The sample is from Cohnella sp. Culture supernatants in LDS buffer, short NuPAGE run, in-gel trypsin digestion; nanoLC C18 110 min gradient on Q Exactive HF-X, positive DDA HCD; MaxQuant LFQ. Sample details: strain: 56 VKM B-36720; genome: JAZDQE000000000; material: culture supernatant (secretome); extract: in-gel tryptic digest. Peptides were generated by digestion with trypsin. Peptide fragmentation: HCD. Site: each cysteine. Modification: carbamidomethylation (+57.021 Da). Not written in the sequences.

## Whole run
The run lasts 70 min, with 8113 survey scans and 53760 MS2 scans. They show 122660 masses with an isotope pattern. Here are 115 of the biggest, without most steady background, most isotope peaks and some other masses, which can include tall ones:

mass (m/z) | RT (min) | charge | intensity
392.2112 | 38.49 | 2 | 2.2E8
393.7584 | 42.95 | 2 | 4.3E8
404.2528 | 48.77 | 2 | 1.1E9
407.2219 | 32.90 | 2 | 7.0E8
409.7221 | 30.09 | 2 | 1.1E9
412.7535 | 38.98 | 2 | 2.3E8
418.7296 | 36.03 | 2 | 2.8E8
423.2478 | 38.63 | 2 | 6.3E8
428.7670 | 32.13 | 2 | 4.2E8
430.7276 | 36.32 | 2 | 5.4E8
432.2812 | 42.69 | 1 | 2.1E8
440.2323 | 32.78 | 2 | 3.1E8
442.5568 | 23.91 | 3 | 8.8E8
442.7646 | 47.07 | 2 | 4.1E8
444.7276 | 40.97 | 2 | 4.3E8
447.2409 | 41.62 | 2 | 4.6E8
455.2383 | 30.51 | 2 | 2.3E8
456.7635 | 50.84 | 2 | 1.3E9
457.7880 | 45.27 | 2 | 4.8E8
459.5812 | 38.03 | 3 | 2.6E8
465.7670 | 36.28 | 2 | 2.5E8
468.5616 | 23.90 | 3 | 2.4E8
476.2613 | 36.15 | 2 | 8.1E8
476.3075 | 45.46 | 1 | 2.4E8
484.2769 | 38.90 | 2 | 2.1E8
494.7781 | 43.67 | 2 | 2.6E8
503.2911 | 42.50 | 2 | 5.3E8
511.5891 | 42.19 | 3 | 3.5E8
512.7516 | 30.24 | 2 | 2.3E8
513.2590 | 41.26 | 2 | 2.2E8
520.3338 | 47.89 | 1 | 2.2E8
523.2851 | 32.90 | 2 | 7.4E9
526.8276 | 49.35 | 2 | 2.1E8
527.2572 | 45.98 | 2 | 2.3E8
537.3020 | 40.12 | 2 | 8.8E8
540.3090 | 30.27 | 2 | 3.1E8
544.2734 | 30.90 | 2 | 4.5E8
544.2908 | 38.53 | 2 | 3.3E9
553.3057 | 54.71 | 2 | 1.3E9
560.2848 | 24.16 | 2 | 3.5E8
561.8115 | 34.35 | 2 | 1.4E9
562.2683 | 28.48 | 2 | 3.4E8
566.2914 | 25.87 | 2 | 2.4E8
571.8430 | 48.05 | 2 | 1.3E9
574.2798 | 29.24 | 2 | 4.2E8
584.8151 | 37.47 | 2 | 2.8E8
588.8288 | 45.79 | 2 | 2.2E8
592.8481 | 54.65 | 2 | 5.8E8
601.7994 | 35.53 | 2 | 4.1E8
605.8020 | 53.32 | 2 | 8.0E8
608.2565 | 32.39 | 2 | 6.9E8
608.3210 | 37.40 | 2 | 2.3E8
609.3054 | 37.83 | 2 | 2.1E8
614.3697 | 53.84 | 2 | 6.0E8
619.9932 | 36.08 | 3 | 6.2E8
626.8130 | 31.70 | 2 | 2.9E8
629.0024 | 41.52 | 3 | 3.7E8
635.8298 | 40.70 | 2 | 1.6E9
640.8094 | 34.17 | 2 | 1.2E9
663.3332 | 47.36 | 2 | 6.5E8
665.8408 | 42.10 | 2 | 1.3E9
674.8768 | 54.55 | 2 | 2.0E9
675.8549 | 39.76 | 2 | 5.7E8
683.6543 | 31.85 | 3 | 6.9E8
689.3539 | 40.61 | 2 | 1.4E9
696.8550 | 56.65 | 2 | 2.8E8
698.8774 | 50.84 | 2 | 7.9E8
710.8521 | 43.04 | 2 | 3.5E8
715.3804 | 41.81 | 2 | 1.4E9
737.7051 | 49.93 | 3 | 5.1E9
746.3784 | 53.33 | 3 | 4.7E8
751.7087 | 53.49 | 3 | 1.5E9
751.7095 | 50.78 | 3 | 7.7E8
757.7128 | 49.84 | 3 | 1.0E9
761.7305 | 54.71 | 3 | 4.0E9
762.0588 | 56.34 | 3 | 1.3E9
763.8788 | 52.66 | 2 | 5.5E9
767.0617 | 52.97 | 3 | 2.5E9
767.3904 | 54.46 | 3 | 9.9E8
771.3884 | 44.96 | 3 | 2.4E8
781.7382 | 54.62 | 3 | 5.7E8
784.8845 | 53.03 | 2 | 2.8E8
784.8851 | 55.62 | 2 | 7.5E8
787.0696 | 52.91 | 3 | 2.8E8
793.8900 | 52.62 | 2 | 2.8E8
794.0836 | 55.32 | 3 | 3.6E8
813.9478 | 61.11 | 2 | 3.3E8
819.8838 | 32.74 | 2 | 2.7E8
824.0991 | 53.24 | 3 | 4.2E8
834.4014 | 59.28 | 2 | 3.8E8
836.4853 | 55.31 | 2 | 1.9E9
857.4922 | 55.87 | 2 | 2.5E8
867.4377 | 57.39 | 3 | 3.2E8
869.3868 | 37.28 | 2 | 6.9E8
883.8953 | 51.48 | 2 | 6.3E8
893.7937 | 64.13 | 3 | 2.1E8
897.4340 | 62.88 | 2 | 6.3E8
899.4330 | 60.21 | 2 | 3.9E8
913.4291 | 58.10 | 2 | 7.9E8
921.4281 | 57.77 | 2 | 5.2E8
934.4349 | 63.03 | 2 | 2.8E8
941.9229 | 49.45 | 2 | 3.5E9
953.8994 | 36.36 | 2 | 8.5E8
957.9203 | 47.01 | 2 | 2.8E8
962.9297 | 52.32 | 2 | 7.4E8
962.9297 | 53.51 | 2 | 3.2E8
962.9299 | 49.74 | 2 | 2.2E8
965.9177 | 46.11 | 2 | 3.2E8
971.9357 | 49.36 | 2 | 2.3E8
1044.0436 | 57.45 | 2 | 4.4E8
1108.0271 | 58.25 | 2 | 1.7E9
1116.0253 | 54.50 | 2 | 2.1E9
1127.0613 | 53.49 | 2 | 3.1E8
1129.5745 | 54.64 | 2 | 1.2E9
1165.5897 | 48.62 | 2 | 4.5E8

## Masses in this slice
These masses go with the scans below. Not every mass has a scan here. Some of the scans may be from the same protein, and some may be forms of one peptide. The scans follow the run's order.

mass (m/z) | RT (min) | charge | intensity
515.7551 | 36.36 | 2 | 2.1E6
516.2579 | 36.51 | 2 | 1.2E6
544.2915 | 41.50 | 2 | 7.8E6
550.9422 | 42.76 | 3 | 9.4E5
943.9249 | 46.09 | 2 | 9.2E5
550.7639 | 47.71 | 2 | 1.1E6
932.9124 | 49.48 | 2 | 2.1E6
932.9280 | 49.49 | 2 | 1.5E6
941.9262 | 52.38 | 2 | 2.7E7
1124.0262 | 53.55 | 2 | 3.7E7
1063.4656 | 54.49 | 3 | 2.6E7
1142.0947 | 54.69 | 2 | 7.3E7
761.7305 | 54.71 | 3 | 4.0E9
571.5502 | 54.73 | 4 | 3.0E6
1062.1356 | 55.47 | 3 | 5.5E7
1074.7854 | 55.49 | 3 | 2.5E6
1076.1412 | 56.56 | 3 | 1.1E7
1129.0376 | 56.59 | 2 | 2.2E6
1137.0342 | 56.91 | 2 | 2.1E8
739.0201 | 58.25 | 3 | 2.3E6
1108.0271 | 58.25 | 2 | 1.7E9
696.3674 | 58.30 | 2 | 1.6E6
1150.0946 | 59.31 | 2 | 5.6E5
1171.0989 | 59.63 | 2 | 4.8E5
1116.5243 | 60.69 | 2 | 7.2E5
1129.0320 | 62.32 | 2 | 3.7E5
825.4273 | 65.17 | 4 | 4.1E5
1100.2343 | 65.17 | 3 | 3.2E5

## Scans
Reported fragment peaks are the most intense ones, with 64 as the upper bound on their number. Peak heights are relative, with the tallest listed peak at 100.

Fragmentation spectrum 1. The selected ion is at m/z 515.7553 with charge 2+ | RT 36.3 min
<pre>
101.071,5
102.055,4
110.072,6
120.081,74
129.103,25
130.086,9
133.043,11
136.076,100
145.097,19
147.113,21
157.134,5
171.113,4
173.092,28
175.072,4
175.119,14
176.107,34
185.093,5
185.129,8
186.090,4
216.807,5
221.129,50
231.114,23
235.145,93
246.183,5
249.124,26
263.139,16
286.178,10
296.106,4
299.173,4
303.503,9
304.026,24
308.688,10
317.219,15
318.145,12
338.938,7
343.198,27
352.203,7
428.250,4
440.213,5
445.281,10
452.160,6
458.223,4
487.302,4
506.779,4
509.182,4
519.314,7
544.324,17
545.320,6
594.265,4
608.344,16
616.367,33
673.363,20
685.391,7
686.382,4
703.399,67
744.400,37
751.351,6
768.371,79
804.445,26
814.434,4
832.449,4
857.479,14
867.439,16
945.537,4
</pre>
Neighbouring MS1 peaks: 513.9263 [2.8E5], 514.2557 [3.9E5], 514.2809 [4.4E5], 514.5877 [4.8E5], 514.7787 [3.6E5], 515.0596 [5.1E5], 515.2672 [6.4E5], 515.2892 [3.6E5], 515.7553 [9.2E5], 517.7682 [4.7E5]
Sequences that fit:
1) YVCYQGLK, probability 0.99
Protein: Coproporphyrin III ferrochelatase (cpfC, A0A3D9KDW7, Cohnella phaseoli)
Interpreted peaks: 147.11 y1 | 317.22 y3 | 445.28 y4 | 608.34 y5 | 768.37 y6 | 867.44 y7 | 263.14 b2 | 129.10 y1-H2O | 130.09 y1-NH3 | 428.25 y4-NH3 | 751.35 y6-NH3 | 235.15 a2 | 299.17 int QGL | 452.16 int CYQ | 509.18 int CYQG | 101.07 imm Q | 133.04 imm C(cam) | 136.08 imm Y

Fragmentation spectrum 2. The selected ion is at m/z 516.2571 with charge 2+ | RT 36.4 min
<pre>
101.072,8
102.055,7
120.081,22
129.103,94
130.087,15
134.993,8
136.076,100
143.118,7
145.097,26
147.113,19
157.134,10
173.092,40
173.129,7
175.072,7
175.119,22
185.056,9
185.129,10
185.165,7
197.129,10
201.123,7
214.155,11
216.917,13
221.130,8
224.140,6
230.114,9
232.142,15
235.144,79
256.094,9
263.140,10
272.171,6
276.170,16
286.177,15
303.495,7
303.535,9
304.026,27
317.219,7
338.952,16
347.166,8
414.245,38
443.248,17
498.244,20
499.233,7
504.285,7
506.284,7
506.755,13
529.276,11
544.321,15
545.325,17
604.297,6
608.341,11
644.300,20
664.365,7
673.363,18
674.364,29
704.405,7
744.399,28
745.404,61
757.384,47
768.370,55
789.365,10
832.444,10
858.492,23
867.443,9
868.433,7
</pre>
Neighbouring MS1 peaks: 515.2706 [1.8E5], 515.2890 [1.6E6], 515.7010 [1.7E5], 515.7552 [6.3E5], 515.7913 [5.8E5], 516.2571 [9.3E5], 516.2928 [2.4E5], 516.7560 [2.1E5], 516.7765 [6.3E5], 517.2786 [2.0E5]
Sequences that fit:
1) YVCYQGLK at M+1, probability 0.80
Protein: Coproporphyrin III ferrochelatase (cpfC, A0A3D9KDW7, Cohnella phaseoli), if the peptide is right
Interpreted peaks: 147.11 y1 | 317.22 y3 | 608.34 y5 | 768.37 y6 | 867.44 y7 | 263.14 b2 | 129.10 y1-H2O | 130.09 y1-NH3 | 235.14 a2 | 506.76 p-H2O^2 | 101.07 imm Q | 136.08 imm Y

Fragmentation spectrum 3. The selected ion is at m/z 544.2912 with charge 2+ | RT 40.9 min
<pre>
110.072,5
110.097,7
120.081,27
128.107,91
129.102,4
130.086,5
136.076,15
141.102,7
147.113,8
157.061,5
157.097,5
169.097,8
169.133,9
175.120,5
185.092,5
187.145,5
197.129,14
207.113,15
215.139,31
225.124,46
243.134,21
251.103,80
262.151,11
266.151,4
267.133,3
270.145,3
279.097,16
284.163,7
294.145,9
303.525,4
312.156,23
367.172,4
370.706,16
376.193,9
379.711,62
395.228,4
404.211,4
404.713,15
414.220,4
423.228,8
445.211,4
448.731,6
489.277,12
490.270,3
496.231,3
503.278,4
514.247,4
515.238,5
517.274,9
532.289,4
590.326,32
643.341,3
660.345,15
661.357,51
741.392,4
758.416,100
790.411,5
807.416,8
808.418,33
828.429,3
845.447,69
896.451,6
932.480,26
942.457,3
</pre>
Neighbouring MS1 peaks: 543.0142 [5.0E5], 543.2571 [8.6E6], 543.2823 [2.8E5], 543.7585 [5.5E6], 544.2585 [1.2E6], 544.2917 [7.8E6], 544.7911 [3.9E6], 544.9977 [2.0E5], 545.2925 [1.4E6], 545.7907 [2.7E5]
Sequences that fit:
1) (ac)-LSSPATLNSR, probability 0.85
Protein: Trypsin (P00761, Sus scrofa), a common contaminant
Interpreted peaks: 175.12 y1 | 262.15 y2 | 376.19 y3 | 489.28 y4 | 590.33 y5 | 661.36 y6 | 758.42 y7 | 379.71 y7^2 | 845.45 y8 | 423.23 y8^2 | 932.48 y9 | 243.13 b2 | 741.39 y7-NH3 | 370.71 y7-H2O^2 | 828.43 y8-NH3 | 414.22 y8-H2O^2 | 225.12 b2-H2O | 312.16 b3-H2O | 808.42 b8-H2O | 128.11 a1 | 215.14 a2 | 141.10 int PA-CO | 157.10 int SP-CO | 169.10 int PA | 185.09 int SP | 270.15 int PAT

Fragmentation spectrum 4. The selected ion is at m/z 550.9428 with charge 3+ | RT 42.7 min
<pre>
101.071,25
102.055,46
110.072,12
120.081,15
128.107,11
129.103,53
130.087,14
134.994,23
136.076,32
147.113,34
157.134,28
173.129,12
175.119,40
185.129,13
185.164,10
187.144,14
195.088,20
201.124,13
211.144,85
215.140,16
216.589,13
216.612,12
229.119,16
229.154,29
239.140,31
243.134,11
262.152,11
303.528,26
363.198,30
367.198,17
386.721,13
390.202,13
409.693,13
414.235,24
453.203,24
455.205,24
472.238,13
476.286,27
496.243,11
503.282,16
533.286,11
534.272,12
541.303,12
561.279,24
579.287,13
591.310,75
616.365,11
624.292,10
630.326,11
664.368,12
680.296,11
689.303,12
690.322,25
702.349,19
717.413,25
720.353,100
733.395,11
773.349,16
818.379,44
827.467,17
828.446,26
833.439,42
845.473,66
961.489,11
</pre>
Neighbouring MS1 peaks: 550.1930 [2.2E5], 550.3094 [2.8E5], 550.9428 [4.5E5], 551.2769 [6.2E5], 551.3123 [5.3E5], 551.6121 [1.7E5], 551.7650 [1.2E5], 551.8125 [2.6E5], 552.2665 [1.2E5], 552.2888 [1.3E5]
Sequences that fit:
1) GHPPTAEQLEDLTSR, probability 0.99
Protein: Coproporphyrin III ferrochelatase (cpfC, A0A3D9KDW7, Cohnella phaseoli)
Interpreted peaks: 175.12 y1 | 262.15 y2 | 363.20 y3 | 476.29 y4 | 591.31 y5 | 720.35 y6 | 833.44 y7 | 961.49 y8 | 195.09 b2 | 561.28 b6 | 690.32 b7 | 818.38 b8 | 409.69 b8^2 | 702.35 y6-H2O | 533.29 a6 | 367.20 int PPTA | 496.24 int PPTAE | 101.07 imm Q | 102.06 imm E | 110.07 imm H

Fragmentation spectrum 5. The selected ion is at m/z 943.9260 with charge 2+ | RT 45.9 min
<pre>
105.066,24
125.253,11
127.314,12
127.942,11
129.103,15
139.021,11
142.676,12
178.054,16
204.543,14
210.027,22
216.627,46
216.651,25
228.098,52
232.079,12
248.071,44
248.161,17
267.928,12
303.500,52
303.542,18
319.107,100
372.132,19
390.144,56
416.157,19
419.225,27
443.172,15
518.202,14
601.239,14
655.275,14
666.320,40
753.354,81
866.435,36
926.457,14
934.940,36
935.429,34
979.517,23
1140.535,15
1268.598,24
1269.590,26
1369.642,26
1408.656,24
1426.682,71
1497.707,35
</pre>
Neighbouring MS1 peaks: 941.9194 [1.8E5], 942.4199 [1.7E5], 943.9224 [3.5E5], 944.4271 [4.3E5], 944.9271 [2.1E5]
Sequences that fit:
1) SCAAAGTECLISGW(kyn)GNTK, probability 0.90
Protein: Trypsin (P00761, Sus scrofa), a common contaminant
Interpreted peaks: 248.16 y2 | 419.23 y4 | 666.32 y6 | 753.35 y7 | 866.44 y8 | 979.52 y9 | 1268.60 y11 | 1369.64 y12 | 1497.71 y14 | 248.07 b2 | 319.11 b3 | 390.14 b4 | 518.20 b6 | 129.10 y1-H2O | 1408.66 y13-H2O | 372.13 b4-H2O | 443.17 b5-H2O | 601.24 b7-H2O | 1269.59 y11 iso1

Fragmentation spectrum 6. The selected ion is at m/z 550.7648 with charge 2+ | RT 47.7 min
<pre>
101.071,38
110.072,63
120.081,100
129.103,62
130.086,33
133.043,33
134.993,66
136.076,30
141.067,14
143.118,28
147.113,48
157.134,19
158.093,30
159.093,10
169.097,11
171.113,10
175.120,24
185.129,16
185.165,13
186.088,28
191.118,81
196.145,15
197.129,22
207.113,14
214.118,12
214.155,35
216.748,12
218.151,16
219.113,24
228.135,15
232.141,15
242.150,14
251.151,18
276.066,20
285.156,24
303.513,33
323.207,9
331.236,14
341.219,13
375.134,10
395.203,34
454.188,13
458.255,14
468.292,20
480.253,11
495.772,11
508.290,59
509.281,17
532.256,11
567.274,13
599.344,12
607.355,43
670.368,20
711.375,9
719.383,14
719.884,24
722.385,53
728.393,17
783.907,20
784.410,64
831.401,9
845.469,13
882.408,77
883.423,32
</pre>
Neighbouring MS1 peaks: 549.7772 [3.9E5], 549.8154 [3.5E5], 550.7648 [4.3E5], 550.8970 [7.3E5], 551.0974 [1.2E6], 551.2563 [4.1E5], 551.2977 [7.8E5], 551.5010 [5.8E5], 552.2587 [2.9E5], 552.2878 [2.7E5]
Sequences that fit:
1) AFCDVLYGR, probability 0.99
Protein: Type 1 glutamine amidotransferase domain-containing protein (KB449_15960, A0ABT6TI13, Cohnella hashimotonis)
Interpreted peaks: 175.12 y1 | 232.14 y2 | 395.20 y3 | 508.29 y4 | 607.36 y5 | 722.39 y6 | 882.41 y7 | 219.11 b2 | 158.09 y1-NH3 | 191.12 a2 | 375.13 int CDV | 120.08 imm F | 133.04 imm C(cam) | 136.08 imm Y

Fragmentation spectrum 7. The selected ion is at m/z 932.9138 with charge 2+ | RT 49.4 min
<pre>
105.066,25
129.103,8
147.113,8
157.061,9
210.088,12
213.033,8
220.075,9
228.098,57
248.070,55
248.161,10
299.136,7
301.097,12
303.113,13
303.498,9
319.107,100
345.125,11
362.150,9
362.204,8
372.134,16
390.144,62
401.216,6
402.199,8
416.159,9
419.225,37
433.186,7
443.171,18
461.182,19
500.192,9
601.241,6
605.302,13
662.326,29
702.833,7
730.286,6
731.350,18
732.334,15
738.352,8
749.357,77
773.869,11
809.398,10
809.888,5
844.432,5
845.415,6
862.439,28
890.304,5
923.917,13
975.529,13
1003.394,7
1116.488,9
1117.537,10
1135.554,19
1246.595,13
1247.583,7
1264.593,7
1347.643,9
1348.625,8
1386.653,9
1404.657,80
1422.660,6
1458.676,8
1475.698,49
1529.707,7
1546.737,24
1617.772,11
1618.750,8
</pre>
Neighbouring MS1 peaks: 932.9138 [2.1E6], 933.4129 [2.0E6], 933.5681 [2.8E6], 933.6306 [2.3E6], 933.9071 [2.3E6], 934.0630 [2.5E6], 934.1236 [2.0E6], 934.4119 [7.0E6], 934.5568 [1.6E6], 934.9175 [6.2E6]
Against scan 5, the neutral mass is about 22.02 Da lighter. Shared peaks include scan 5's b2, b3, b4, y2 and y4. Shifted by that mass: scan 5's y12 to 1347.64, y14 to 1475.70.
Sequences that fit:
1) SCAAAGT(-h2o)ECLISGWGNTK, probability 0.60
2) SCAAAGTE(-h2o)CLISGWGNTK, probability 0.30
These differ only in where the modification sits.
Protein: Trypsin (P00761, Sus scrofa), a common contaminant
Interpreted peaks, assuming the first: 147.11 y1 | 248.16 y2 | 362.20 y3 | 419.23 y4 | 605.30 y5 | 662.33 y6 | 749.36 y7 | 862.44 y8 | 975.53 y9 | 1135.55 y10 | 1264.59 y11 | 1347.64 y12 | 1404.66 y13 | 702.83 y13^2 | 1475.70 y14 | 738.35 y14^2 | 1546.74 y15 | 773.87 y15^2 | 1617.77 y16 | 809.40 y16^2 | 248.07 b2 | 319.11 b3 | 390.14 b4 | 461.18 b5 | 601.24 b7 | 730.29 b8 | 890.30 b9 | 1003.39 b10 | 1116.49 b11 | 129.10 y1-H2O | 401.22 y4-H2O | 402.20 y4-NH3 | 731.35 y7-H2O | 732.33 y7-NH3 | 844.43 y8-H2O | 845.42 y8-NH3 | 1117.54 y10-H2O | 1246.60 y11-H2O | 1247.58 y11-NH3 | 1386.65 y13-H2O | 1458.68 y14-NH3 | 1529.71 y15-NH3 | 301.10 b3-H2O | 372.13 b4-H2O | 443.17 b5-H2O | 500.19 b6-H2O | 220.08 a2 | 362.15 a4 | 433.19 a5 | 923.92 p-H2O^2 | 303.11 int CAA

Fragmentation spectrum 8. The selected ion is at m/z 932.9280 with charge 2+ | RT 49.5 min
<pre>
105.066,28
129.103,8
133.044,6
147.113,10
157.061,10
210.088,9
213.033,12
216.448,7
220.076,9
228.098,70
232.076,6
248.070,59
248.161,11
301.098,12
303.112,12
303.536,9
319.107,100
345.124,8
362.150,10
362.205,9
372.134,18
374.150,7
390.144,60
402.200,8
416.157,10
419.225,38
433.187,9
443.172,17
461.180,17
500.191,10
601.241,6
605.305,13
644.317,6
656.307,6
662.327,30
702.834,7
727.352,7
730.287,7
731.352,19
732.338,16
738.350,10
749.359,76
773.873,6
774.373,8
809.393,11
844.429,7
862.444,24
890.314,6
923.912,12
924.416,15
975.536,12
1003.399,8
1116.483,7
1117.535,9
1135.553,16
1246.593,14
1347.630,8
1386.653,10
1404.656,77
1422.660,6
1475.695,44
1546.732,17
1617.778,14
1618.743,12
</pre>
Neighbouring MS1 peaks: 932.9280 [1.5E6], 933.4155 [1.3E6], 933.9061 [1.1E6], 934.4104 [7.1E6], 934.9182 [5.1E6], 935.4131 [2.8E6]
Relative to scan 5, the neutral mass is about 22.00 Da lighter. Recurring here: that scan's b2, b3, b4, y2 and y4. Moved by the same mass: that scan's y11 to 1246.59, y12 to 1347.63, y14 to 1475.70.
Sequences that fit:
1) SCAAAGTE(-h2o)CLISGWGNTK, probability 0.80
2) SCAAAGT(-h2o)ECLISGWGNTK, probability 0.05
These differ only in where the modification sits.
Protein: Trypsin (P00761, Sus scrofa), a common contaminant
Interpreted peaks, assuming the first: 147.11 y1 | 248.16 y2 | 362.21 y3 | 419.23 y4 | 605.31 y5 | 662.33 y6 | 749.36 y7 | 862.44 y8 | 975.54 y9 | 1135.55 y10 | 1246.59 y11 | 1347.63 y12 | 1404.66 y13 | 702.83 y13^2 | 1475.70 y14 | 738.35 y14^2 | 1546.73 y15 | 773.87 y15^2 | 1617.78 y16 | 809.39 y16^2 | 248.07 b2 | 319.11 b3 | 390.14 b4 | 461.18 b5 | 730.29 b8 | 890.31 b9 | 1003.40 b10 | 1116.48 b11 | 129.10 y1-H2O | 402.20 y4-NH3 | 644.32 y6-H2O | 731.35 y7-H2O | 732.34 y7-NH3 | 844.43 y8-H2O | 1386.65 y13-H2O | 301.10 b3-H2O | 372.13 b4-H2O | 443.17 b5-H2O | 500.19 b6-H2O | 601.24 b7-H2O | 220.08 a2 | 362.15 a4 | 433.19 a5 | 923.91 p-H2O^2 | 924.42 p-NH3^2 | 232.08 int CA | 303.11 int CAA | 374.15 int CAAA | 133.04 imm C(cam) | 774.37 y15^2 iso1

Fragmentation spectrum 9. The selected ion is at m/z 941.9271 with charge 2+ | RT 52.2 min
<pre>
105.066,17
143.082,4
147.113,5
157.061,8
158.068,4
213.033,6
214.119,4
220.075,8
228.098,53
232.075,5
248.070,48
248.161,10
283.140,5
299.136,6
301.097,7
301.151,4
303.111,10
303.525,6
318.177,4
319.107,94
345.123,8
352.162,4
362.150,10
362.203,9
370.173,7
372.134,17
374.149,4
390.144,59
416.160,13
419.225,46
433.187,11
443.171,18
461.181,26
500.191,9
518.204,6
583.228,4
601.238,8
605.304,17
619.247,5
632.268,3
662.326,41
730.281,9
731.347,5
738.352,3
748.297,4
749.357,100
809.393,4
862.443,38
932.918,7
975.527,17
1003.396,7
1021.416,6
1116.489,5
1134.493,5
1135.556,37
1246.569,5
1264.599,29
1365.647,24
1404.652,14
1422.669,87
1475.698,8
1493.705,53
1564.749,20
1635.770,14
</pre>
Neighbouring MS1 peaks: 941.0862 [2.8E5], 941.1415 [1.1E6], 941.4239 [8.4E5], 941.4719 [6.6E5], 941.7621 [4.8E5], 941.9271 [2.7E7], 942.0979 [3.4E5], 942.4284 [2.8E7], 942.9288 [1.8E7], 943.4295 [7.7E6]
Relative to scan 5, the neutral mass is about 4.00 Da lighter. Recurring here: scan 5's b2, b3, b4, b6, y2 and y4. Shifted by that mass: that scan's y6 to 662.33, y7 to 749.36, y8 to 862.44, y9 to 975.53, y11 to 1264.60.
Sequences that fit:
1) SCAAAGTECLISGWGNTK, probability 0.99
Protein: Trypsin (P00761, Sus scrofa), a common contaminant
Interpreted peaks: 147.11 y1 | 248.16 y2 | 362.20 y3 | 419.23 y4 | 605.30 y5 | 662.33 y6 | 749.36 y7 | 862.44 y8 | 975.53 y9 | 1135.56 y10 | 1264.60 y11 | 1365.65 y12 | 1422.67 y13 | 1493.71 y14 | 1564.75 y15 | 1635.77 y16 | 248.07 b2 | 319.11 b3 | 390.14 b4 | 461.18 b5 | 518.20 b6 | 619.25 b7 | 748.30 b8 | 1021.42 b10 | 1134.49 b11 | 731.35 y7-H2O | 1404.65 y13-H2O | 1475.70 y14-H2O | 738.35 y14-H2O^2 | 809.39 y16-H2O^2 | 301.10 b3-H2O | 372.13 b4-H2O | 443.17 b5-H2O | 500.19 b6-H2O | 601.24 b7-H2O | 730.28 b8-H2O | 1003.40 b10-H2O | 1116.49 b11-H2O | 220.08 a2 | 362.15 a4 | 433.19 a5 | 932.92 p-H2O^2 | 143.08 int AA | 214.12 int AAA | 232.08 int CA | 301.15 int AAGT | 303.11 int CAA | 374.15 int CAAA

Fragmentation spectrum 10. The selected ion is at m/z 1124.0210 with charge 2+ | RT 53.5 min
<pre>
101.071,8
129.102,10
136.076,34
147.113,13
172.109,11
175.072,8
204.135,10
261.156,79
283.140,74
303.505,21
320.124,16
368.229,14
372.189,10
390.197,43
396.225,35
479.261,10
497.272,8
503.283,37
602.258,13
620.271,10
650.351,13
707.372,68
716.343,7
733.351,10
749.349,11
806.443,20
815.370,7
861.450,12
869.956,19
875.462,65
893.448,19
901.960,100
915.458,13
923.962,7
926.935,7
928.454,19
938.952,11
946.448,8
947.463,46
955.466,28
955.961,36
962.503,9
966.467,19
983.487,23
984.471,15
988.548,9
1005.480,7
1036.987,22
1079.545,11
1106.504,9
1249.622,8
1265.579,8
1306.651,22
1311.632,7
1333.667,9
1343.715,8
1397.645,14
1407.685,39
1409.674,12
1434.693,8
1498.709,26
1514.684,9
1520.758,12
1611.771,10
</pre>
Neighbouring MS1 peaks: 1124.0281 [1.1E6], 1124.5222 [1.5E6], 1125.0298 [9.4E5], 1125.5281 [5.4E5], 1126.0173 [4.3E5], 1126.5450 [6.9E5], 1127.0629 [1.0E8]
Sequences that fit:
1) SSYP(ox)GQITGNM(ox)ICVGFLEGGK, probability 0.30
Protein: Trypsin (P00761, Sus scrofa), a common contaminant, if the peptide is right
Interpreted peaks: 147.11 y1 | 204.14 y2 | 261.16 y3 | 390.20 y4 | 503.28 y5 | 650.35 y6 | 707.37 y7 | 806.44 y8 | 966.47 y9 | 1079.55 y10 | 1397.65 y13 | 1498.71 y14 | 1611.77 y15 | 955.47 y18^2 | 1036.99 y19^2 | 175.07 b2 | 749.35 b7 | 129.10 y1-H2O | 372.19 y4-H2O | 946.45 y18-H2O^2 | 320.12 b3-H2O | 101.07 imm Q | 136.08 imm Y | 955.96 y18^2 iso1

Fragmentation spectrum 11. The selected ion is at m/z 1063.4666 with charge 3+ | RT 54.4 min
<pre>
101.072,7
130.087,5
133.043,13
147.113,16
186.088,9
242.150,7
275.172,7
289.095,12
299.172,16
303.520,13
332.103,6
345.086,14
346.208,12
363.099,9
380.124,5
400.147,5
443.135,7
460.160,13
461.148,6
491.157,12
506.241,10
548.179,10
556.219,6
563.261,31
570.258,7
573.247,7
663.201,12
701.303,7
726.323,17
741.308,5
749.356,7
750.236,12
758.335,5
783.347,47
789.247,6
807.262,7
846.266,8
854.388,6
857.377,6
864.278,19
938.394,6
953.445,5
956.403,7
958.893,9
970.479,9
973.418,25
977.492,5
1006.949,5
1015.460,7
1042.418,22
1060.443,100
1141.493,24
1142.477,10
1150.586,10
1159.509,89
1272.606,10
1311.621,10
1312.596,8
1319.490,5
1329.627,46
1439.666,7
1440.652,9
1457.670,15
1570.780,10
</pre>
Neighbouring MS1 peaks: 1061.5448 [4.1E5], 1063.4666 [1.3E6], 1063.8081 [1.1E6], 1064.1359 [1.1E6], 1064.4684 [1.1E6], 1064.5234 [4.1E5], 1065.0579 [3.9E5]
Sequences that fit:
1) DSCQGDSGGPVVCNGQLQGIVSW(kyn)GYGCAQK, probability 0.90
Protein: Trypsin (P00761, Sus scrofa), a common contaminant
Interpreted peaks: 147.11 y1 | 275.17 y2 | 346.21 y3 | 506.24 y4 | 563.26 y5 | 726.32 y6 | 783.35 y7 | 973.42 y8 | 1060.44 y9 | 1159.51 y10 | 1272.61 y11 | 1329.63 y12 | 1457.67 y13 | 1570.78 y14 | 1015.46 y18^2 | 363.10 b3 | 491.16 b4 | 548.18 b5 | 663.20 b6 | 750.24 b7 | 807.26 b8 | 864.28 b9 | 1319.49 b13 | 130.09 y1-NH3 | 956.40 y8-NH3 | 1141.49 y10-H2O | 1142.48 y10-NH3 | 1311.62 y12-H2O | 1312.60 y12-NH3 | 1439.67 y13-H2O | 1440.65 y13-NH3 | 1006.95 y18-NH3^2 | 345.09 b3-H2O | 789.25 b8-H2O | 846.27 b9-H2O | 186.09 int QG | 242.15 int QL | 289.10 int CQ | 299.17 int GQL | 332.10 int CNG | 460.16 int CNGQ | 461.15 int CQGD | 101.07 imm Q | 133.04 imm C(cam)

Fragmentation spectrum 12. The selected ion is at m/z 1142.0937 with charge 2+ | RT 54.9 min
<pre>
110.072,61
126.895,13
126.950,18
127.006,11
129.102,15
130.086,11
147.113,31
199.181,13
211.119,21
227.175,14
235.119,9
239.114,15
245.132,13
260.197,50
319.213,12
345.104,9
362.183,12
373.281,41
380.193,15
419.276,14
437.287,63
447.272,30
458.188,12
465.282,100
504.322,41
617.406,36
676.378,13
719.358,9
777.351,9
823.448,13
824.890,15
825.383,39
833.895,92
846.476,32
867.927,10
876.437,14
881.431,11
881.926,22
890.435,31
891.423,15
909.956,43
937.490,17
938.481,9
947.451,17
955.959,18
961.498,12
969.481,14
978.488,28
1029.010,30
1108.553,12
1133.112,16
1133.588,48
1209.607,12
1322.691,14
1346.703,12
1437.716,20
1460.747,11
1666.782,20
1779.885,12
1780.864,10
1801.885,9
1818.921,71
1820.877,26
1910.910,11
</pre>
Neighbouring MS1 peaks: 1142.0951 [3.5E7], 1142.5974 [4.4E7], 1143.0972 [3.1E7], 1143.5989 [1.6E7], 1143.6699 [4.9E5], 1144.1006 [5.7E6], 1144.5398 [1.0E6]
Sequences that fit:
1) IITHPNFNGNTLDNDIMLIK, probability 0.99
Protein: Trypsin (P00761, Sus scrofa), a common contaminant
Interpreted peaks: 147.11 y1 | 260.20 y2 | 373.28 y3 | 504.32 y4 | 617.41 y5 | 846.48 y7 | 961.50 y8 | 1346.70 y12 | 1460.75 y13 | 1818.92 y16 | 909.96 y16^2 | 978.49 y17^2 | 1029.01 y18^2 | 227.18 b2 | 465.28 b4 | 676.38 b6 | 823.45 b7 | 937.49 b8 | 1108.55 b10 | 1209.61 b11 | 1322.69 b12 | 1437.72 b13 | 719.36 b13^2 | 1666.78 b15 | 833.90 b15^2 | 890.44 b16^2 | 1910.91 b17 | 955.96 b17^2 | 129.10 y1-H2O | 130.09 y1-NH3 | 1801.89 y16-NH3 | 969.48 y17-H2O^2 | 447.27 b4-H2O | 824.89 b15-H2O^2 | 825.38 b15-NH3^2 | 881.43 b16-H2O^2 | 881.93 b16-NH3^2 | 947.45 b17-NH3^2 | 199.18 a2 | 437.29 a4 | 1133.59 p-NH3^2 | 211.12 int TH-CO | 235.12 int HP | 239.11 int TH | 245.13 int IM | 345.10 int DND | 458.19 int LDND | 110.07 imm H

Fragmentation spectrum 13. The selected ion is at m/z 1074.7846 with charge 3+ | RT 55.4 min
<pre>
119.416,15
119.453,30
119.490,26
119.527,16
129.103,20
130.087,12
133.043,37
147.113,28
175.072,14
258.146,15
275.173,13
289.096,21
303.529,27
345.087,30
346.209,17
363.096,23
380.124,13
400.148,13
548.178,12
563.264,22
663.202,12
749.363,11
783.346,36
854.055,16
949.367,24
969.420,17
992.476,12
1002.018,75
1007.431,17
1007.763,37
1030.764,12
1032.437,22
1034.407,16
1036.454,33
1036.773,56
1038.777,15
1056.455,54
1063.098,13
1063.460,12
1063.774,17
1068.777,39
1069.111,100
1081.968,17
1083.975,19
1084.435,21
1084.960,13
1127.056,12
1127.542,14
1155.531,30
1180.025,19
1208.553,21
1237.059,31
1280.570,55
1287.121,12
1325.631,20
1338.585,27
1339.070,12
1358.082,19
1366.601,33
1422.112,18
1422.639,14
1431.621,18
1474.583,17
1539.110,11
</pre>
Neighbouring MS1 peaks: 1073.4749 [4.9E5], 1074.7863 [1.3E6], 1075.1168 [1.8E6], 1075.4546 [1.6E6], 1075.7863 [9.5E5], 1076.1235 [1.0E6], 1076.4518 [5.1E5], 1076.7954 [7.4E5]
Sequences that fit: no peptide assigned

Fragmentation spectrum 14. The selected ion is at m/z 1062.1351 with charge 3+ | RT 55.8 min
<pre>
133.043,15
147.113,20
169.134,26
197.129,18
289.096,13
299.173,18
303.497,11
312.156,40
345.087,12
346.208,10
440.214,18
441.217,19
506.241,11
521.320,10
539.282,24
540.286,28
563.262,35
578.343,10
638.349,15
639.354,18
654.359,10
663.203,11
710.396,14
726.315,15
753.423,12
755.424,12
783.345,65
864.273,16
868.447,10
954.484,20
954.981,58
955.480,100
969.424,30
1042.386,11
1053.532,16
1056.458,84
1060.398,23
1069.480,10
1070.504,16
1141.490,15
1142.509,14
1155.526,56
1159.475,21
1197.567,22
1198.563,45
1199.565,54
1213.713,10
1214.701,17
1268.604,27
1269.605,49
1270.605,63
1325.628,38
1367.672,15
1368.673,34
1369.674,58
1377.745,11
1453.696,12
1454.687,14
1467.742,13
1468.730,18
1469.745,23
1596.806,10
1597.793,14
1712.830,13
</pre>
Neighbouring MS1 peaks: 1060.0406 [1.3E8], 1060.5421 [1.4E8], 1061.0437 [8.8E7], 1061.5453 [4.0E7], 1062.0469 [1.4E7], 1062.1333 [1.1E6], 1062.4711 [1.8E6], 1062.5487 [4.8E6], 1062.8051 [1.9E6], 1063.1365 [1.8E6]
Compared with scan 11, the neutral mass is about 3.99 Da lighter. Recurring here: that scan's b6, b9, y1, y3, y4, y5 and y7. Shifted by that mass: that scan's y8 to 969.42, y9 to 1056.46, y10 to 1155.53, y11 to 1268.60, y12 to 1325.63.
Sequences that fit:
1) DSCQGDSGGPVVCNGQLQGIVSWGYGCAQK, probability 0.99
Protein: Trypsin (P00761, Sus scrofa), a common contaminant
Interpreted peaks: 147.11 y1 | 346.21 y3 | 506.24 y4 | 563.26 y5 | 783.35 y7 | 969.42 y8 | 1056.46 y9 | 1155.53 y10 | 1268.60 y11 | 1325.63 y12 | 1453.70 y13 | 663.20 b6 | 864.27 b9 | 1060.40 b11 | 1159.48 b12 | 345.09 b3-H2O | 1042.39 b11-H2O | 289.10 int GCA | 299.17 int GQL | 133.04 imm C(cam) | 1454.69 y13 iso1

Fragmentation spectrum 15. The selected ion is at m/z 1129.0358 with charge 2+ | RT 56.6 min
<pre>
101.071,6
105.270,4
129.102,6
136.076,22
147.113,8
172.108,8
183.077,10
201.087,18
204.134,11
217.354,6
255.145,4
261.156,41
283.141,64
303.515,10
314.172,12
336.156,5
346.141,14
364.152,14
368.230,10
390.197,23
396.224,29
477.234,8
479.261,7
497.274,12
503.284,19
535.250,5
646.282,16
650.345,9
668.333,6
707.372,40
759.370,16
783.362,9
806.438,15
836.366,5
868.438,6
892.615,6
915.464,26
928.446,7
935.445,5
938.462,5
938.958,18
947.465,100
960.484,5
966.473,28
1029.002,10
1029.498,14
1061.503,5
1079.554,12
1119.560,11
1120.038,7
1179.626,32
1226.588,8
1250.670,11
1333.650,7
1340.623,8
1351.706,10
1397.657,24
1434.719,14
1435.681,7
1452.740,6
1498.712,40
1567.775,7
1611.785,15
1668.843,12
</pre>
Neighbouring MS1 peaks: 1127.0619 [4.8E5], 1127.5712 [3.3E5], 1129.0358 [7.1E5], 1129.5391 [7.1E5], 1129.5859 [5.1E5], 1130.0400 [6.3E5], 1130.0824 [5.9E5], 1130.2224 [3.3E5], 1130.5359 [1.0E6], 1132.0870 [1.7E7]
Sequences that fit:
1) (+26)-SSYPGQITGNM(ox)ICVGFLEGGK, probability 0.80
Protein: Trypsin (P00761, Sus scrofa), a common contaminant, if the peptide is right
Interpreted peaks: 147.11 y1 | 204.13 y2 | 261.16 y3 | 390.20 y4 | 503.28 y5 | 650.35 y6 | 707.37 y7 | 806.44 y8 | 966.47 y9 | 1079.55 y10 | 1226.59 y11 | 1340.62 y12 | 1397.66 y13 | 1498.71 y14 | 1611.79 y15 | 947.47 y18^2 | 1029.00 y19^2 | 201.09 b2 | 364.15 b3 | 646.28 b6 | 759.37 b7 | 129.10 y1-H2O | 1333.65 y13-CH4SO | 915.46 y18-CH4SO^2 | 938.46 y18-H2O^2 | 938.96 y18-NH3^2 | 183.08 b2-H2O | 346.14 b3-H2O | 336.16 a3 | 1120.04 p-H2O^2 | 283.14 int PGQ | 396.22 int PGQI | 497.27 int PGQIT | 101.07 imm Q | 136.08 imm Y | 1029.50 y19^2 iso1

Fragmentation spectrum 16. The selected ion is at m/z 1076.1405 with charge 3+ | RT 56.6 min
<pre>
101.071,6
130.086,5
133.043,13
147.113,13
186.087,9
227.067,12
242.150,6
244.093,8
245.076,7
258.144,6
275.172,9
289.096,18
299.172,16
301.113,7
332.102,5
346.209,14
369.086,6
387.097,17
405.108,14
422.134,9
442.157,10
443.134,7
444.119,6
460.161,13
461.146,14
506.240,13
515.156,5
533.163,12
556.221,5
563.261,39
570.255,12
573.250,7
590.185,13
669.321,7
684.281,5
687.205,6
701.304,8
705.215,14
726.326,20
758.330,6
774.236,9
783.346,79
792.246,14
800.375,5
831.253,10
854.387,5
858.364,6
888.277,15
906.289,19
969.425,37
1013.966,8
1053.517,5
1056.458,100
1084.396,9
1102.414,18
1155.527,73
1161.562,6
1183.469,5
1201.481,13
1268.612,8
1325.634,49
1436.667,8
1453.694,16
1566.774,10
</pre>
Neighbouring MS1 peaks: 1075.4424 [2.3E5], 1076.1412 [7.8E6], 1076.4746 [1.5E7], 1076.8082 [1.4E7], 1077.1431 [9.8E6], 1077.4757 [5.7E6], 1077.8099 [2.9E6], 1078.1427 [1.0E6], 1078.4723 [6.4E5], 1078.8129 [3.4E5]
Against scan 14, this peptide measures about 42.02 Da heavier. Recurring here: that scan's y5, y7, y8, y9, y10, y11, y12 and y13. Shifted by that mass: that scan's b6 to 705.22, b9 to 906.29, b11 to 1102.41, b12 to 1201.48.
Sequences that fit:
1) (ac)-DSCQGDSGGPVVCNGQLQGIVSWGYGCAQK, probability 0.85
Protein: Trypsin (P00761, Sus scrofa), a common contaminant
Interpreted peaks: 147.11 y1 | 275.17 y2 | 346.21 y3 | 506.24 y4 | 563.26 y5 | 726.33 y6 | 783.35 y7 | 969.43 y8 | 1056.46 y9 | 1155.53 y10 | 1268.61 y11 | 1325.63 y12 | 1453.69 y13 | 1566.77 y14 | 245.08 b2 | 405.11 b3 | 533.16 b4 | 590.19 b5 | 705.22 b6 | 792.25 b7 | 906.29 b9 | 1102.41 b11 | 1201.48 b12 | 130.09 y1-NH3 | 258.14 y2-NH3 | 1436.67 y13-NH3 | 227.07 b2-H2O | 387.10 b3-H2O | 515.16 b4-H2O | 687.21 b6-H2O | 774.24 b7-H2O | 831.25 b8-H2O | 888.28 b9-H2O | 1084.40 b11-H2O | 1183.47 b12-H2O | 186.09 int QG | 242.15 int QL | 289.10 int CQ | 299.17 int GQL | 301.11 int QGD | 332.10 int CNG | 460.16 int CNGQ | 461.15 int CQGD | 101.07 imm Q | 133.04 imm C(cam)

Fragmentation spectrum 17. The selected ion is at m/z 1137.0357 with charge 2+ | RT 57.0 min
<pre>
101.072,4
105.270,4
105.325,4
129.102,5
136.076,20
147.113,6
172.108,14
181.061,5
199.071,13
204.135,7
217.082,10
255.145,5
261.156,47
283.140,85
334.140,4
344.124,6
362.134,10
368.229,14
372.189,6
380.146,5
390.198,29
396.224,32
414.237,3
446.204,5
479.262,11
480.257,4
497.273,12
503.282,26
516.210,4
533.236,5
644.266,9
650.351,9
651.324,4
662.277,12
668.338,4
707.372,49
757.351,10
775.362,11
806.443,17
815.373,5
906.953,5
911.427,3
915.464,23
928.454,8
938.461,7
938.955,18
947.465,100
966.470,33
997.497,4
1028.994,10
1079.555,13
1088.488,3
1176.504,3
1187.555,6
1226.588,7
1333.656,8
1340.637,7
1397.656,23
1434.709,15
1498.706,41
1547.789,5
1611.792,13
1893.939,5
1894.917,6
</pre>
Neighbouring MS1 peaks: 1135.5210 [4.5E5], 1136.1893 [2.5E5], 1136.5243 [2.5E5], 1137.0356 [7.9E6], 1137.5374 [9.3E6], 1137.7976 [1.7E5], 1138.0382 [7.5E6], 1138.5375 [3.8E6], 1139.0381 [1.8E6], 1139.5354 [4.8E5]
Sequences that fit:
1) (ac)-SSYPGQITGNM(ox)ICVGFLEGGK, probability 0.50
Protein: Trypsin (P00761, Sus scrofa), a common contaminant, if the peptide is right
Interpreted peaks: 147.11 y1 | 204.14 y2 | 261.16 y3 | 390.20 y4 | 503.28 y5 | 650.35 y6 | 707.37 y7 | 806.44 y8 | 966.47 y9 | 1079.56 y10 | 1226.59 y11 | 1340.64 y12 | 1397.66 y13 | 1498.71 y14 | 1611.79 y15 | 947.47 y18^2 | 1028.99 y19^2 | 217.08 b2 | 380.15 b3 | 662.28 b6 | 775.36 b7 | 129.10 y1-H2O | 372.19 y4-H2O | 1333.66 y13-CH4SO | 1434.71 y14-CH4SO | 1547.79 y15-CH4SO | 915.46 y18-CH4SO^2 | 938.46 y18-H2O^2 | 938.96 y18-NH3^2 | 199.07 b2-H2O | 362.13 b3-H2O | 516.21 b5-H2O | 644.27 b6-H2O | 757.35 b7-H2O | 1176.50 b11-H2O | 283.14 int PGQ | 396.22 int PGQI | 446.20 int YPGQ | 497.27 int PGQIT | 101.07 imm Q | 136.08 imm Y

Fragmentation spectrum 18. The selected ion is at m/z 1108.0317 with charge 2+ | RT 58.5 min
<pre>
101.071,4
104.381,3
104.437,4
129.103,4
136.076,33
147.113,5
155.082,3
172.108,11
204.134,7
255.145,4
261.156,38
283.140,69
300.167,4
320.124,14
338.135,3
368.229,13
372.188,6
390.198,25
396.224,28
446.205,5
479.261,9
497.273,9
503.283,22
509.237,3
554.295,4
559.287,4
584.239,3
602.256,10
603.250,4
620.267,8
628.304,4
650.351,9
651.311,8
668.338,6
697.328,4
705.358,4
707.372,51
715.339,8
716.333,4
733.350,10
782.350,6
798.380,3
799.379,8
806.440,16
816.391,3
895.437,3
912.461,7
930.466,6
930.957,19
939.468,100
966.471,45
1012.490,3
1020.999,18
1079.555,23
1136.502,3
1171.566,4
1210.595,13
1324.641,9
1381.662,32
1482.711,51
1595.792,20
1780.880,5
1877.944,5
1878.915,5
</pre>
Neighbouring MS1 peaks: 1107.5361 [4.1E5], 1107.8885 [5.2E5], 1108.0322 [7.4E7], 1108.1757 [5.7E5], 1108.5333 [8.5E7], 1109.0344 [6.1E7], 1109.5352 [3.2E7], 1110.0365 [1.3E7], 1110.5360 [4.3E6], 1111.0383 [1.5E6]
Sequences that fit:
1) SSYPGQITGNMICVGFLEGGK, probability 0.99
Protein: Trypsin (P00761, Sus scrofa), a common contaminant
Interpreted peaks: 147.11 y1 | 204.13 y2 | 261.16 y3 | 390.20 y4 | 503.28 y5 | 650.35 y6 | 707.37 y7 | 806.44 y8 | 966.47 y9 | 1079.56 y10 | 1210.60 y11 | 1324.64 y12 | 1381.66 y13 | 1482.71 y14 | 1595.79 y15 | 1780.88 y17 | 939.47 y18^2 | 1021.00 y19^2 | 338.14 b3 | 620.27 b6 | 733.35 b7 | 1136.50 b11 | 129.10 y1-H2O | 372.19 y4-H2O | 930.47 y18-H2O^2 | 930.96 y18-NH3^2 | 1012.49 y19-NH3^2 | 320.12 b3-H2O | 602.26 b6-H2O | 715.34 b7-H2O | 816.39 b8-H2O | 705.36 a7 | 155.08 int PG | 283.14 int PGQ | 396.22 int PGQI | 446.21 int YPGQ | 497.27 int PGQIT | 554.30 int PGQITG | 101.07 imm Q | 136.08 imm Y

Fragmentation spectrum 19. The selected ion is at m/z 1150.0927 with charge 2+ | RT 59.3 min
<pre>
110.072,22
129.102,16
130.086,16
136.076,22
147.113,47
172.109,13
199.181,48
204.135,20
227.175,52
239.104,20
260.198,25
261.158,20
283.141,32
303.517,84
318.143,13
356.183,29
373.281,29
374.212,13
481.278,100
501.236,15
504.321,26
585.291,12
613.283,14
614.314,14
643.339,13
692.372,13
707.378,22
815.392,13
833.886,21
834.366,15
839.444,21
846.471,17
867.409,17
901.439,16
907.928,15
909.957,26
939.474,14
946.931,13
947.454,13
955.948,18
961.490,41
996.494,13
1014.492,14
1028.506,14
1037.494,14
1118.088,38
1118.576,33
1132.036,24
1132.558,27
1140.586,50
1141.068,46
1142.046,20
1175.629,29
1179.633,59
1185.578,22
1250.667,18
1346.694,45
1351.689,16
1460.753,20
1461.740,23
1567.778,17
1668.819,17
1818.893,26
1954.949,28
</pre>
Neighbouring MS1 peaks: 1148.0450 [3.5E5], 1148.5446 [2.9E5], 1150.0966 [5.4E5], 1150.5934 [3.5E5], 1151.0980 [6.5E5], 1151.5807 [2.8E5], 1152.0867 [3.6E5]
Relative to scan 12, the neutral mass is about 16.00 Da heavier. Recurring here: that scan's y3, y4, y7, y8, y12, y13, y16 and y16^2. Moved by the same mass: that scan's b4 to 481.28, b6 to 692.37, b7 to 839.44.
Sequences that fit:
1) IITH(ox)PNFNGNTLDNDIMLIK, probability 0.75
Protein: Trypsin (P00761, Sus scrofa), a common contaminant, if the peptide is right
Interpreted peaks: 147.11 y1 | 260.20 y2 | 373.28 y3 | 504.32 y4 | 846.47 y7 | 961.49 y8 | 1175.63 y10 | 1346.69 y12 | 1460.75 y13 | 1818.89 y16 | 909.96 y16^2 | 227.18 b2 | 481.28 b4 | 692.37 b6 | 839.44 b7 | 1567.78 b14 | 129.10 y1-H2O | 130.09 y1-NH3 | 901.44 y16-NH3^2 | 1954.95 y17-NH3 | 1028.51 y18-NH3^2 | 199.18 a2 | 1141.07 p-H2O^2 | 110.07 imm H

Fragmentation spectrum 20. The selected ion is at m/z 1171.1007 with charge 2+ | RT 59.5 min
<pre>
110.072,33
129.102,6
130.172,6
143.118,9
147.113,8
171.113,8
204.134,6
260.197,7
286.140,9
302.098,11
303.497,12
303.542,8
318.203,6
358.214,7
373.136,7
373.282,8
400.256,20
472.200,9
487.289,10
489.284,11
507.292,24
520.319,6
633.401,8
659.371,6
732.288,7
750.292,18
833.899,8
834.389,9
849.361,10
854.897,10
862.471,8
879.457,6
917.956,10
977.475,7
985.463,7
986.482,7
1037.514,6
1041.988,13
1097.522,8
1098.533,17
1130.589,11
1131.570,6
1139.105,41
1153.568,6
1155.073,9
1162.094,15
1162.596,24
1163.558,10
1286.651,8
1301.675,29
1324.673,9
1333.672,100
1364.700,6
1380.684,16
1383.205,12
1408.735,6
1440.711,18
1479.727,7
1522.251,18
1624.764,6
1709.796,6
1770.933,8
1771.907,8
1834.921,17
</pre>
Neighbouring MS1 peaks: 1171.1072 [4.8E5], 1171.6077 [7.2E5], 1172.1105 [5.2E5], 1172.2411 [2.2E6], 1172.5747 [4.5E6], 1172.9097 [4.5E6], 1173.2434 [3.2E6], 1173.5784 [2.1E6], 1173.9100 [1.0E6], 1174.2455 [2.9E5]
Sequences that fit: unassigned

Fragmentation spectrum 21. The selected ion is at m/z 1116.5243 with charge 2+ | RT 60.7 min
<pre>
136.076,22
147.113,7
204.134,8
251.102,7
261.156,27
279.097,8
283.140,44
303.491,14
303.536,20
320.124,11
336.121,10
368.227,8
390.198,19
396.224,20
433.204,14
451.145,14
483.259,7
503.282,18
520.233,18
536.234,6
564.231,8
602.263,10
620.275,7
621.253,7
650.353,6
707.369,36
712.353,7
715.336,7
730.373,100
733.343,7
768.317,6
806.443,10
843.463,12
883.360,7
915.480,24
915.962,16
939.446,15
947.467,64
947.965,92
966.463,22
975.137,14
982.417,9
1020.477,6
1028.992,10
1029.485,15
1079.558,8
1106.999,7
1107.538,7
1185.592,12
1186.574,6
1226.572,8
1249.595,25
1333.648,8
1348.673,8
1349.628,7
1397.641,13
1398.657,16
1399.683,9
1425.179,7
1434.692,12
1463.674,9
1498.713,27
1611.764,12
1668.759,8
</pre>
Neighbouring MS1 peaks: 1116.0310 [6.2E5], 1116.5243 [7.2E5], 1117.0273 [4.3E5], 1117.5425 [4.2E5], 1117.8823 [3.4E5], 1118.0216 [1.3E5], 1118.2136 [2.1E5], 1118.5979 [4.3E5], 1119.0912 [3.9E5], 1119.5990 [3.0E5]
Sequences that fit:
1) SSYPGQITGNM(ox)ICVGFLEGGK at M+1, probability 0.90
Protein: Trypsin (P00761, Sus scrofa), a common contaminant
Interpreted peaks: 147.11 y1 | 204.13 y2 | 261.16 y3 | 390.20 y4 | 503.28 y5 | 650.35 y6 | 707.37 y7 | 806.44 y8 | 966.46 y9 | 1079.56 y10 | 1226.57 y11 | 1397.64 y13 | 1498.71 y14 | 1611.76 y15 | 947.47 y18^2 | 1028.99 y19^2 | 620.28 b6 | 733.34 b7 | 1333.65 y13-CH4SO | 1020.48 y19-NH3^2 | 320.12 b3-H2O | 602.26 b6-H2O | 715.34 b7-H2O | 283.14 int PGQ | 396.22 int PGQI | 136.08 imm Y | 947.97 y18^2 iso1

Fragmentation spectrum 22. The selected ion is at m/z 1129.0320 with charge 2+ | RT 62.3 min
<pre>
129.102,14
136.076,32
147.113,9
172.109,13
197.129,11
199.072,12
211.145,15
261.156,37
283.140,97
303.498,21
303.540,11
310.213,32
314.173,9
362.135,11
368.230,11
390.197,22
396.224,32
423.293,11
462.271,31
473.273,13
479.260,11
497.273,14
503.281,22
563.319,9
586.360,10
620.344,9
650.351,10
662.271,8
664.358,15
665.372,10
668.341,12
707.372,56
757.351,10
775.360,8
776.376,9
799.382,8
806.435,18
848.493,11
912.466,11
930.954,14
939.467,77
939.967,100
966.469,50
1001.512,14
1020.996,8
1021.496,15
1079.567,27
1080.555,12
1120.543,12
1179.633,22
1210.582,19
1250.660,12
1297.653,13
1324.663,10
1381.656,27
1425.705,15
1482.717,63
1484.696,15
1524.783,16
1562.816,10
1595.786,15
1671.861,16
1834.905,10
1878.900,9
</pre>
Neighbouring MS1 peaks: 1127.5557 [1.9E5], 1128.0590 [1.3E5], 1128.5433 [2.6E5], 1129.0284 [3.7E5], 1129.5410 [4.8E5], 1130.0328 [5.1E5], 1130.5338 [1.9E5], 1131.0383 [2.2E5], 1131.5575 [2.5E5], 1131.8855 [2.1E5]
Against scan 18, this peptide measures about 42.00 Da heavier. Recurring here: scan 18's y9, y10, y11, y13, y14, y15, y18^2 and y19^2. Shifted by that mass: scan 18's b6 to 662.27, b7 to 775.36.
Sequences that fit:
1) (ac)-SSYPGQITGNMICVGFLEGGK, probability 0.55
Protein: Trypsin (P00761, Sus scrofa), a common contaminant, if the peptide is right
Interpreted peaks: 147.11 y1 | 261.16 y3 | 390.20 y4 | 503.28 y5 | 650.35 y6 | 707.37 y7 | 806.44 y8 | 966.47 y9 | 1079.57 y10 | 1210.58 y11 | 1381.66 y13 | 1482.72 y14 | 1595.79 y15 | 939.47 y18^2 | 1021.00 y19^2 | 662.27 b6 | 775.36 b7 | 129.10 y1-H2O | 930.95 y18-NH3^2 | 199.07 b2-H2O | 362.14 b3-H2O | 757.35 b7-H2O | 283.14 int PGQ | 396.22 int PGQI | 497.27 int PGQIT | 136.08 imm Y | 939.97 y18^2 iso1 | 1021.50 y19^2 iso1

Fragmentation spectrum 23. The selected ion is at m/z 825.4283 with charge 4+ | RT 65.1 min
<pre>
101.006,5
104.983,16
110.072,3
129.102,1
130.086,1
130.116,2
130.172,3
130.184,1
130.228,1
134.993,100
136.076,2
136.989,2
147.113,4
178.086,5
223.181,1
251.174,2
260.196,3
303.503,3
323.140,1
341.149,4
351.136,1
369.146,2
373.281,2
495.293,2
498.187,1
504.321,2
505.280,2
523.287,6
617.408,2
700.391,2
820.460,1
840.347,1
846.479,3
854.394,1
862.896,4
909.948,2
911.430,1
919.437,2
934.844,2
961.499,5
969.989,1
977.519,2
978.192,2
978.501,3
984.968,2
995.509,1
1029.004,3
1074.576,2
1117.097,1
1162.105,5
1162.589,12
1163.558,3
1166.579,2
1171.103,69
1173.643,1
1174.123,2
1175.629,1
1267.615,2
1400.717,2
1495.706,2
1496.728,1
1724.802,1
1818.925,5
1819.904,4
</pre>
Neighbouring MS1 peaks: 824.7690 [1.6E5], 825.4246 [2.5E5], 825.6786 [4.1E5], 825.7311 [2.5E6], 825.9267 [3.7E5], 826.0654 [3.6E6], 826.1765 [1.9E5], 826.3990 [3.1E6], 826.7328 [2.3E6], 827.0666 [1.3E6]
Compared with scan 12, the neutral mass is about 1015.51 Da heavier. Shared peaks include scan 12's y4, y5, y7, y8, y16, y16^2, y17^2 and y18^2.
Sequences that fit:
1) NEQFINAAKIITHPNFNGNTLDNDIMLIK, probability 0.90
Protein: Trypsin (P00761, Sus scrofa), a common contaminant
Interpreted peaks: 147.11 y1 | 260.20 y2 | 373.28 y3 | 504.32 y4 | 617.41 y5 | 846.48 y7 | 961.50 y8 | 1074.58 y9 | 1175.63 y10 | 1818.93 y16 | 909.95 y16^2 | 978.50 y17^2 | 1029.00 y18^2 | 129.10 y1-H2O | 130.09 y1-NH3 | 969.99 y17-NH3^2 | 110.07 imm H

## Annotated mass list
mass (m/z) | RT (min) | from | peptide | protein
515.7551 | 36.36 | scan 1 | YVCYQGLK | cpfC
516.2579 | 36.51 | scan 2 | YVCYQGLK at M+1 (uncertain) | cpfC, if the peptide is right
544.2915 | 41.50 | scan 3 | (ac)-LSSPATLNSR | Trypsin (P00761) of Sus scrofa, a contaminant
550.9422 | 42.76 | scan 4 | GHPPTAEQLEDLTSR | cpfC
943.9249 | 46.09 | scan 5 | SCAAAGTECLISGW(kyn)GNTK | Trypsin (P00761) of Sus scrofa, a contaminant
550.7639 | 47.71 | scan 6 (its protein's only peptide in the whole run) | AFCDVLYGR | Type 1 glutamine amidotransferase domain-containing protein (A0ABT6TI13) (rests on one peptide)
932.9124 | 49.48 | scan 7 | SCAAAGT(-h2o)ECLISGWGNTK (site uncertain) | Trypsin (P00761) of Sus scrofa, a contaminant
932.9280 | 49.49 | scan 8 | SCAAAGTE(-h2o)CLISGWGNTK (site uncertain) | Trypsin (P00761) of Sus scrofa, a contaminant
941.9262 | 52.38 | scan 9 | SCAAAGTECLISGWGNTK | Trypsin (P00761) of Sus scrofa, a contaminant
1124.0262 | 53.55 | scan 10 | SSYP(ox)GQITGNM(ox)ICVGFLEGGK (only a guess) | Trypsin (P00761) of Sus scrofa, a contaminant, if the peptide is right
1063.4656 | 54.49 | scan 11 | DSCQGDSGGPVVCNGQLQGIVSW(kyn)GYGCAQK | Trypsin (P00761) of Sus scrofa, a contaminant
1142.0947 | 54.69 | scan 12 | IITHPNFNGNTLDNDIMLIK | Trypsin (P00761) of Sus scrofa, a contaminant
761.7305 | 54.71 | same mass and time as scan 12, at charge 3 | IITHPNFNGNTLDNDIMLIK | Trypsin (P00761) of Sus scrofa, a contaminant
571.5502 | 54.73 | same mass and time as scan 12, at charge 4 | IITHPNFNGNTLDNDIMLIK | Trypsin (P00761) of Sus scrofa, a contaminant
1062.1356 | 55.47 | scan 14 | DSCQGDSGGPVVCNGQLQGIVSWGYGCAQK | Trypsin (P00761) of Sus scrofa, a contaminant
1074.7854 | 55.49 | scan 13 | not assigned | -
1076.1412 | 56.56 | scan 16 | (ac)-DSCQGDSGGPVVCNGQLQGIVSWGYGCAQK | Trypsin (P00761) of Sus scrofa, a contaminant
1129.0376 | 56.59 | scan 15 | (+26)-SSYPGQITGNM(ox)ICVGFLEGGK (uncertain) | Trypsin (P00761) of Sus scrofa, a contaminant, if the peptide is right
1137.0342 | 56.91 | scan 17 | (ac)-SSYPGQITGNM(ox)ICVGFLEGGK (uncertain) | Trypsin (P00761) of Sus scrofa, a contaminant, if the peptide is right
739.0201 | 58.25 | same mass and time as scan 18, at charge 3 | SSYPGQITGNMICVGFLEGGK | Trypsin (P00761) of Sus scrofa, a contaminant
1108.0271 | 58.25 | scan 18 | SSYPGQITGNMICVGFLEGGK | Trypsin (P00761) of Sus scrofa, a contaminant
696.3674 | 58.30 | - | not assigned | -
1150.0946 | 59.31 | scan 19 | IITH(ox)PNFNGNTLDNDIMLIK (uncertain) | Trypsin (P00761) of Sus scrofa, a contaminant, if the peptide is right
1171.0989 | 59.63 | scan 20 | not assigned | -
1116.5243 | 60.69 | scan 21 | SSYPGQITGNM(ox)ICVGFLEGGK at M+1 | Trypsin (P00761) of Sus scrofa, a contaminant
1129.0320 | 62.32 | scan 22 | (ac)-SSYPGQITGNMICVGFLEGGK (uncertain) | Trypsin (P00761) of Sus scrofa, a contaminant, if the peptide is right
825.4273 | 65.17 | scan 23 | NEQFINAAKIITHPNFNGNTLDNDIMLIK | Trypsin (P00761) of Sus scrofa, a contaminant
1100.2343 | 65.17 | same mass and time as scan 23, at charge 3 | NEQFINAAKIITHPNFNGNTLDNDIMLIK | Trypsin (P00761) of Sus scrofa, a contaminant

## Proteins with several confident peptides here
- Scans 1 and 4: 2 peptides of Coproporphyrin III ferrochelatase (cpfC, A0A3D9KDW7, Cohnella phaseoli). These scans cover residues 34-48 and 83-90 of its 316 residues. Scan 2 may belong here too.
- Scans 3, 5, 7, 8, 9, 11, 12, 14, 16, 18, 21 and 23: 6 peptides of Trypsin (P00761, Sus scrofa), a common contaminant. These scans cover residues 69-107, 116-133 and 158-208 of its 231 residues. Scans 10, 15, 17, 19 and 22 may belong here too.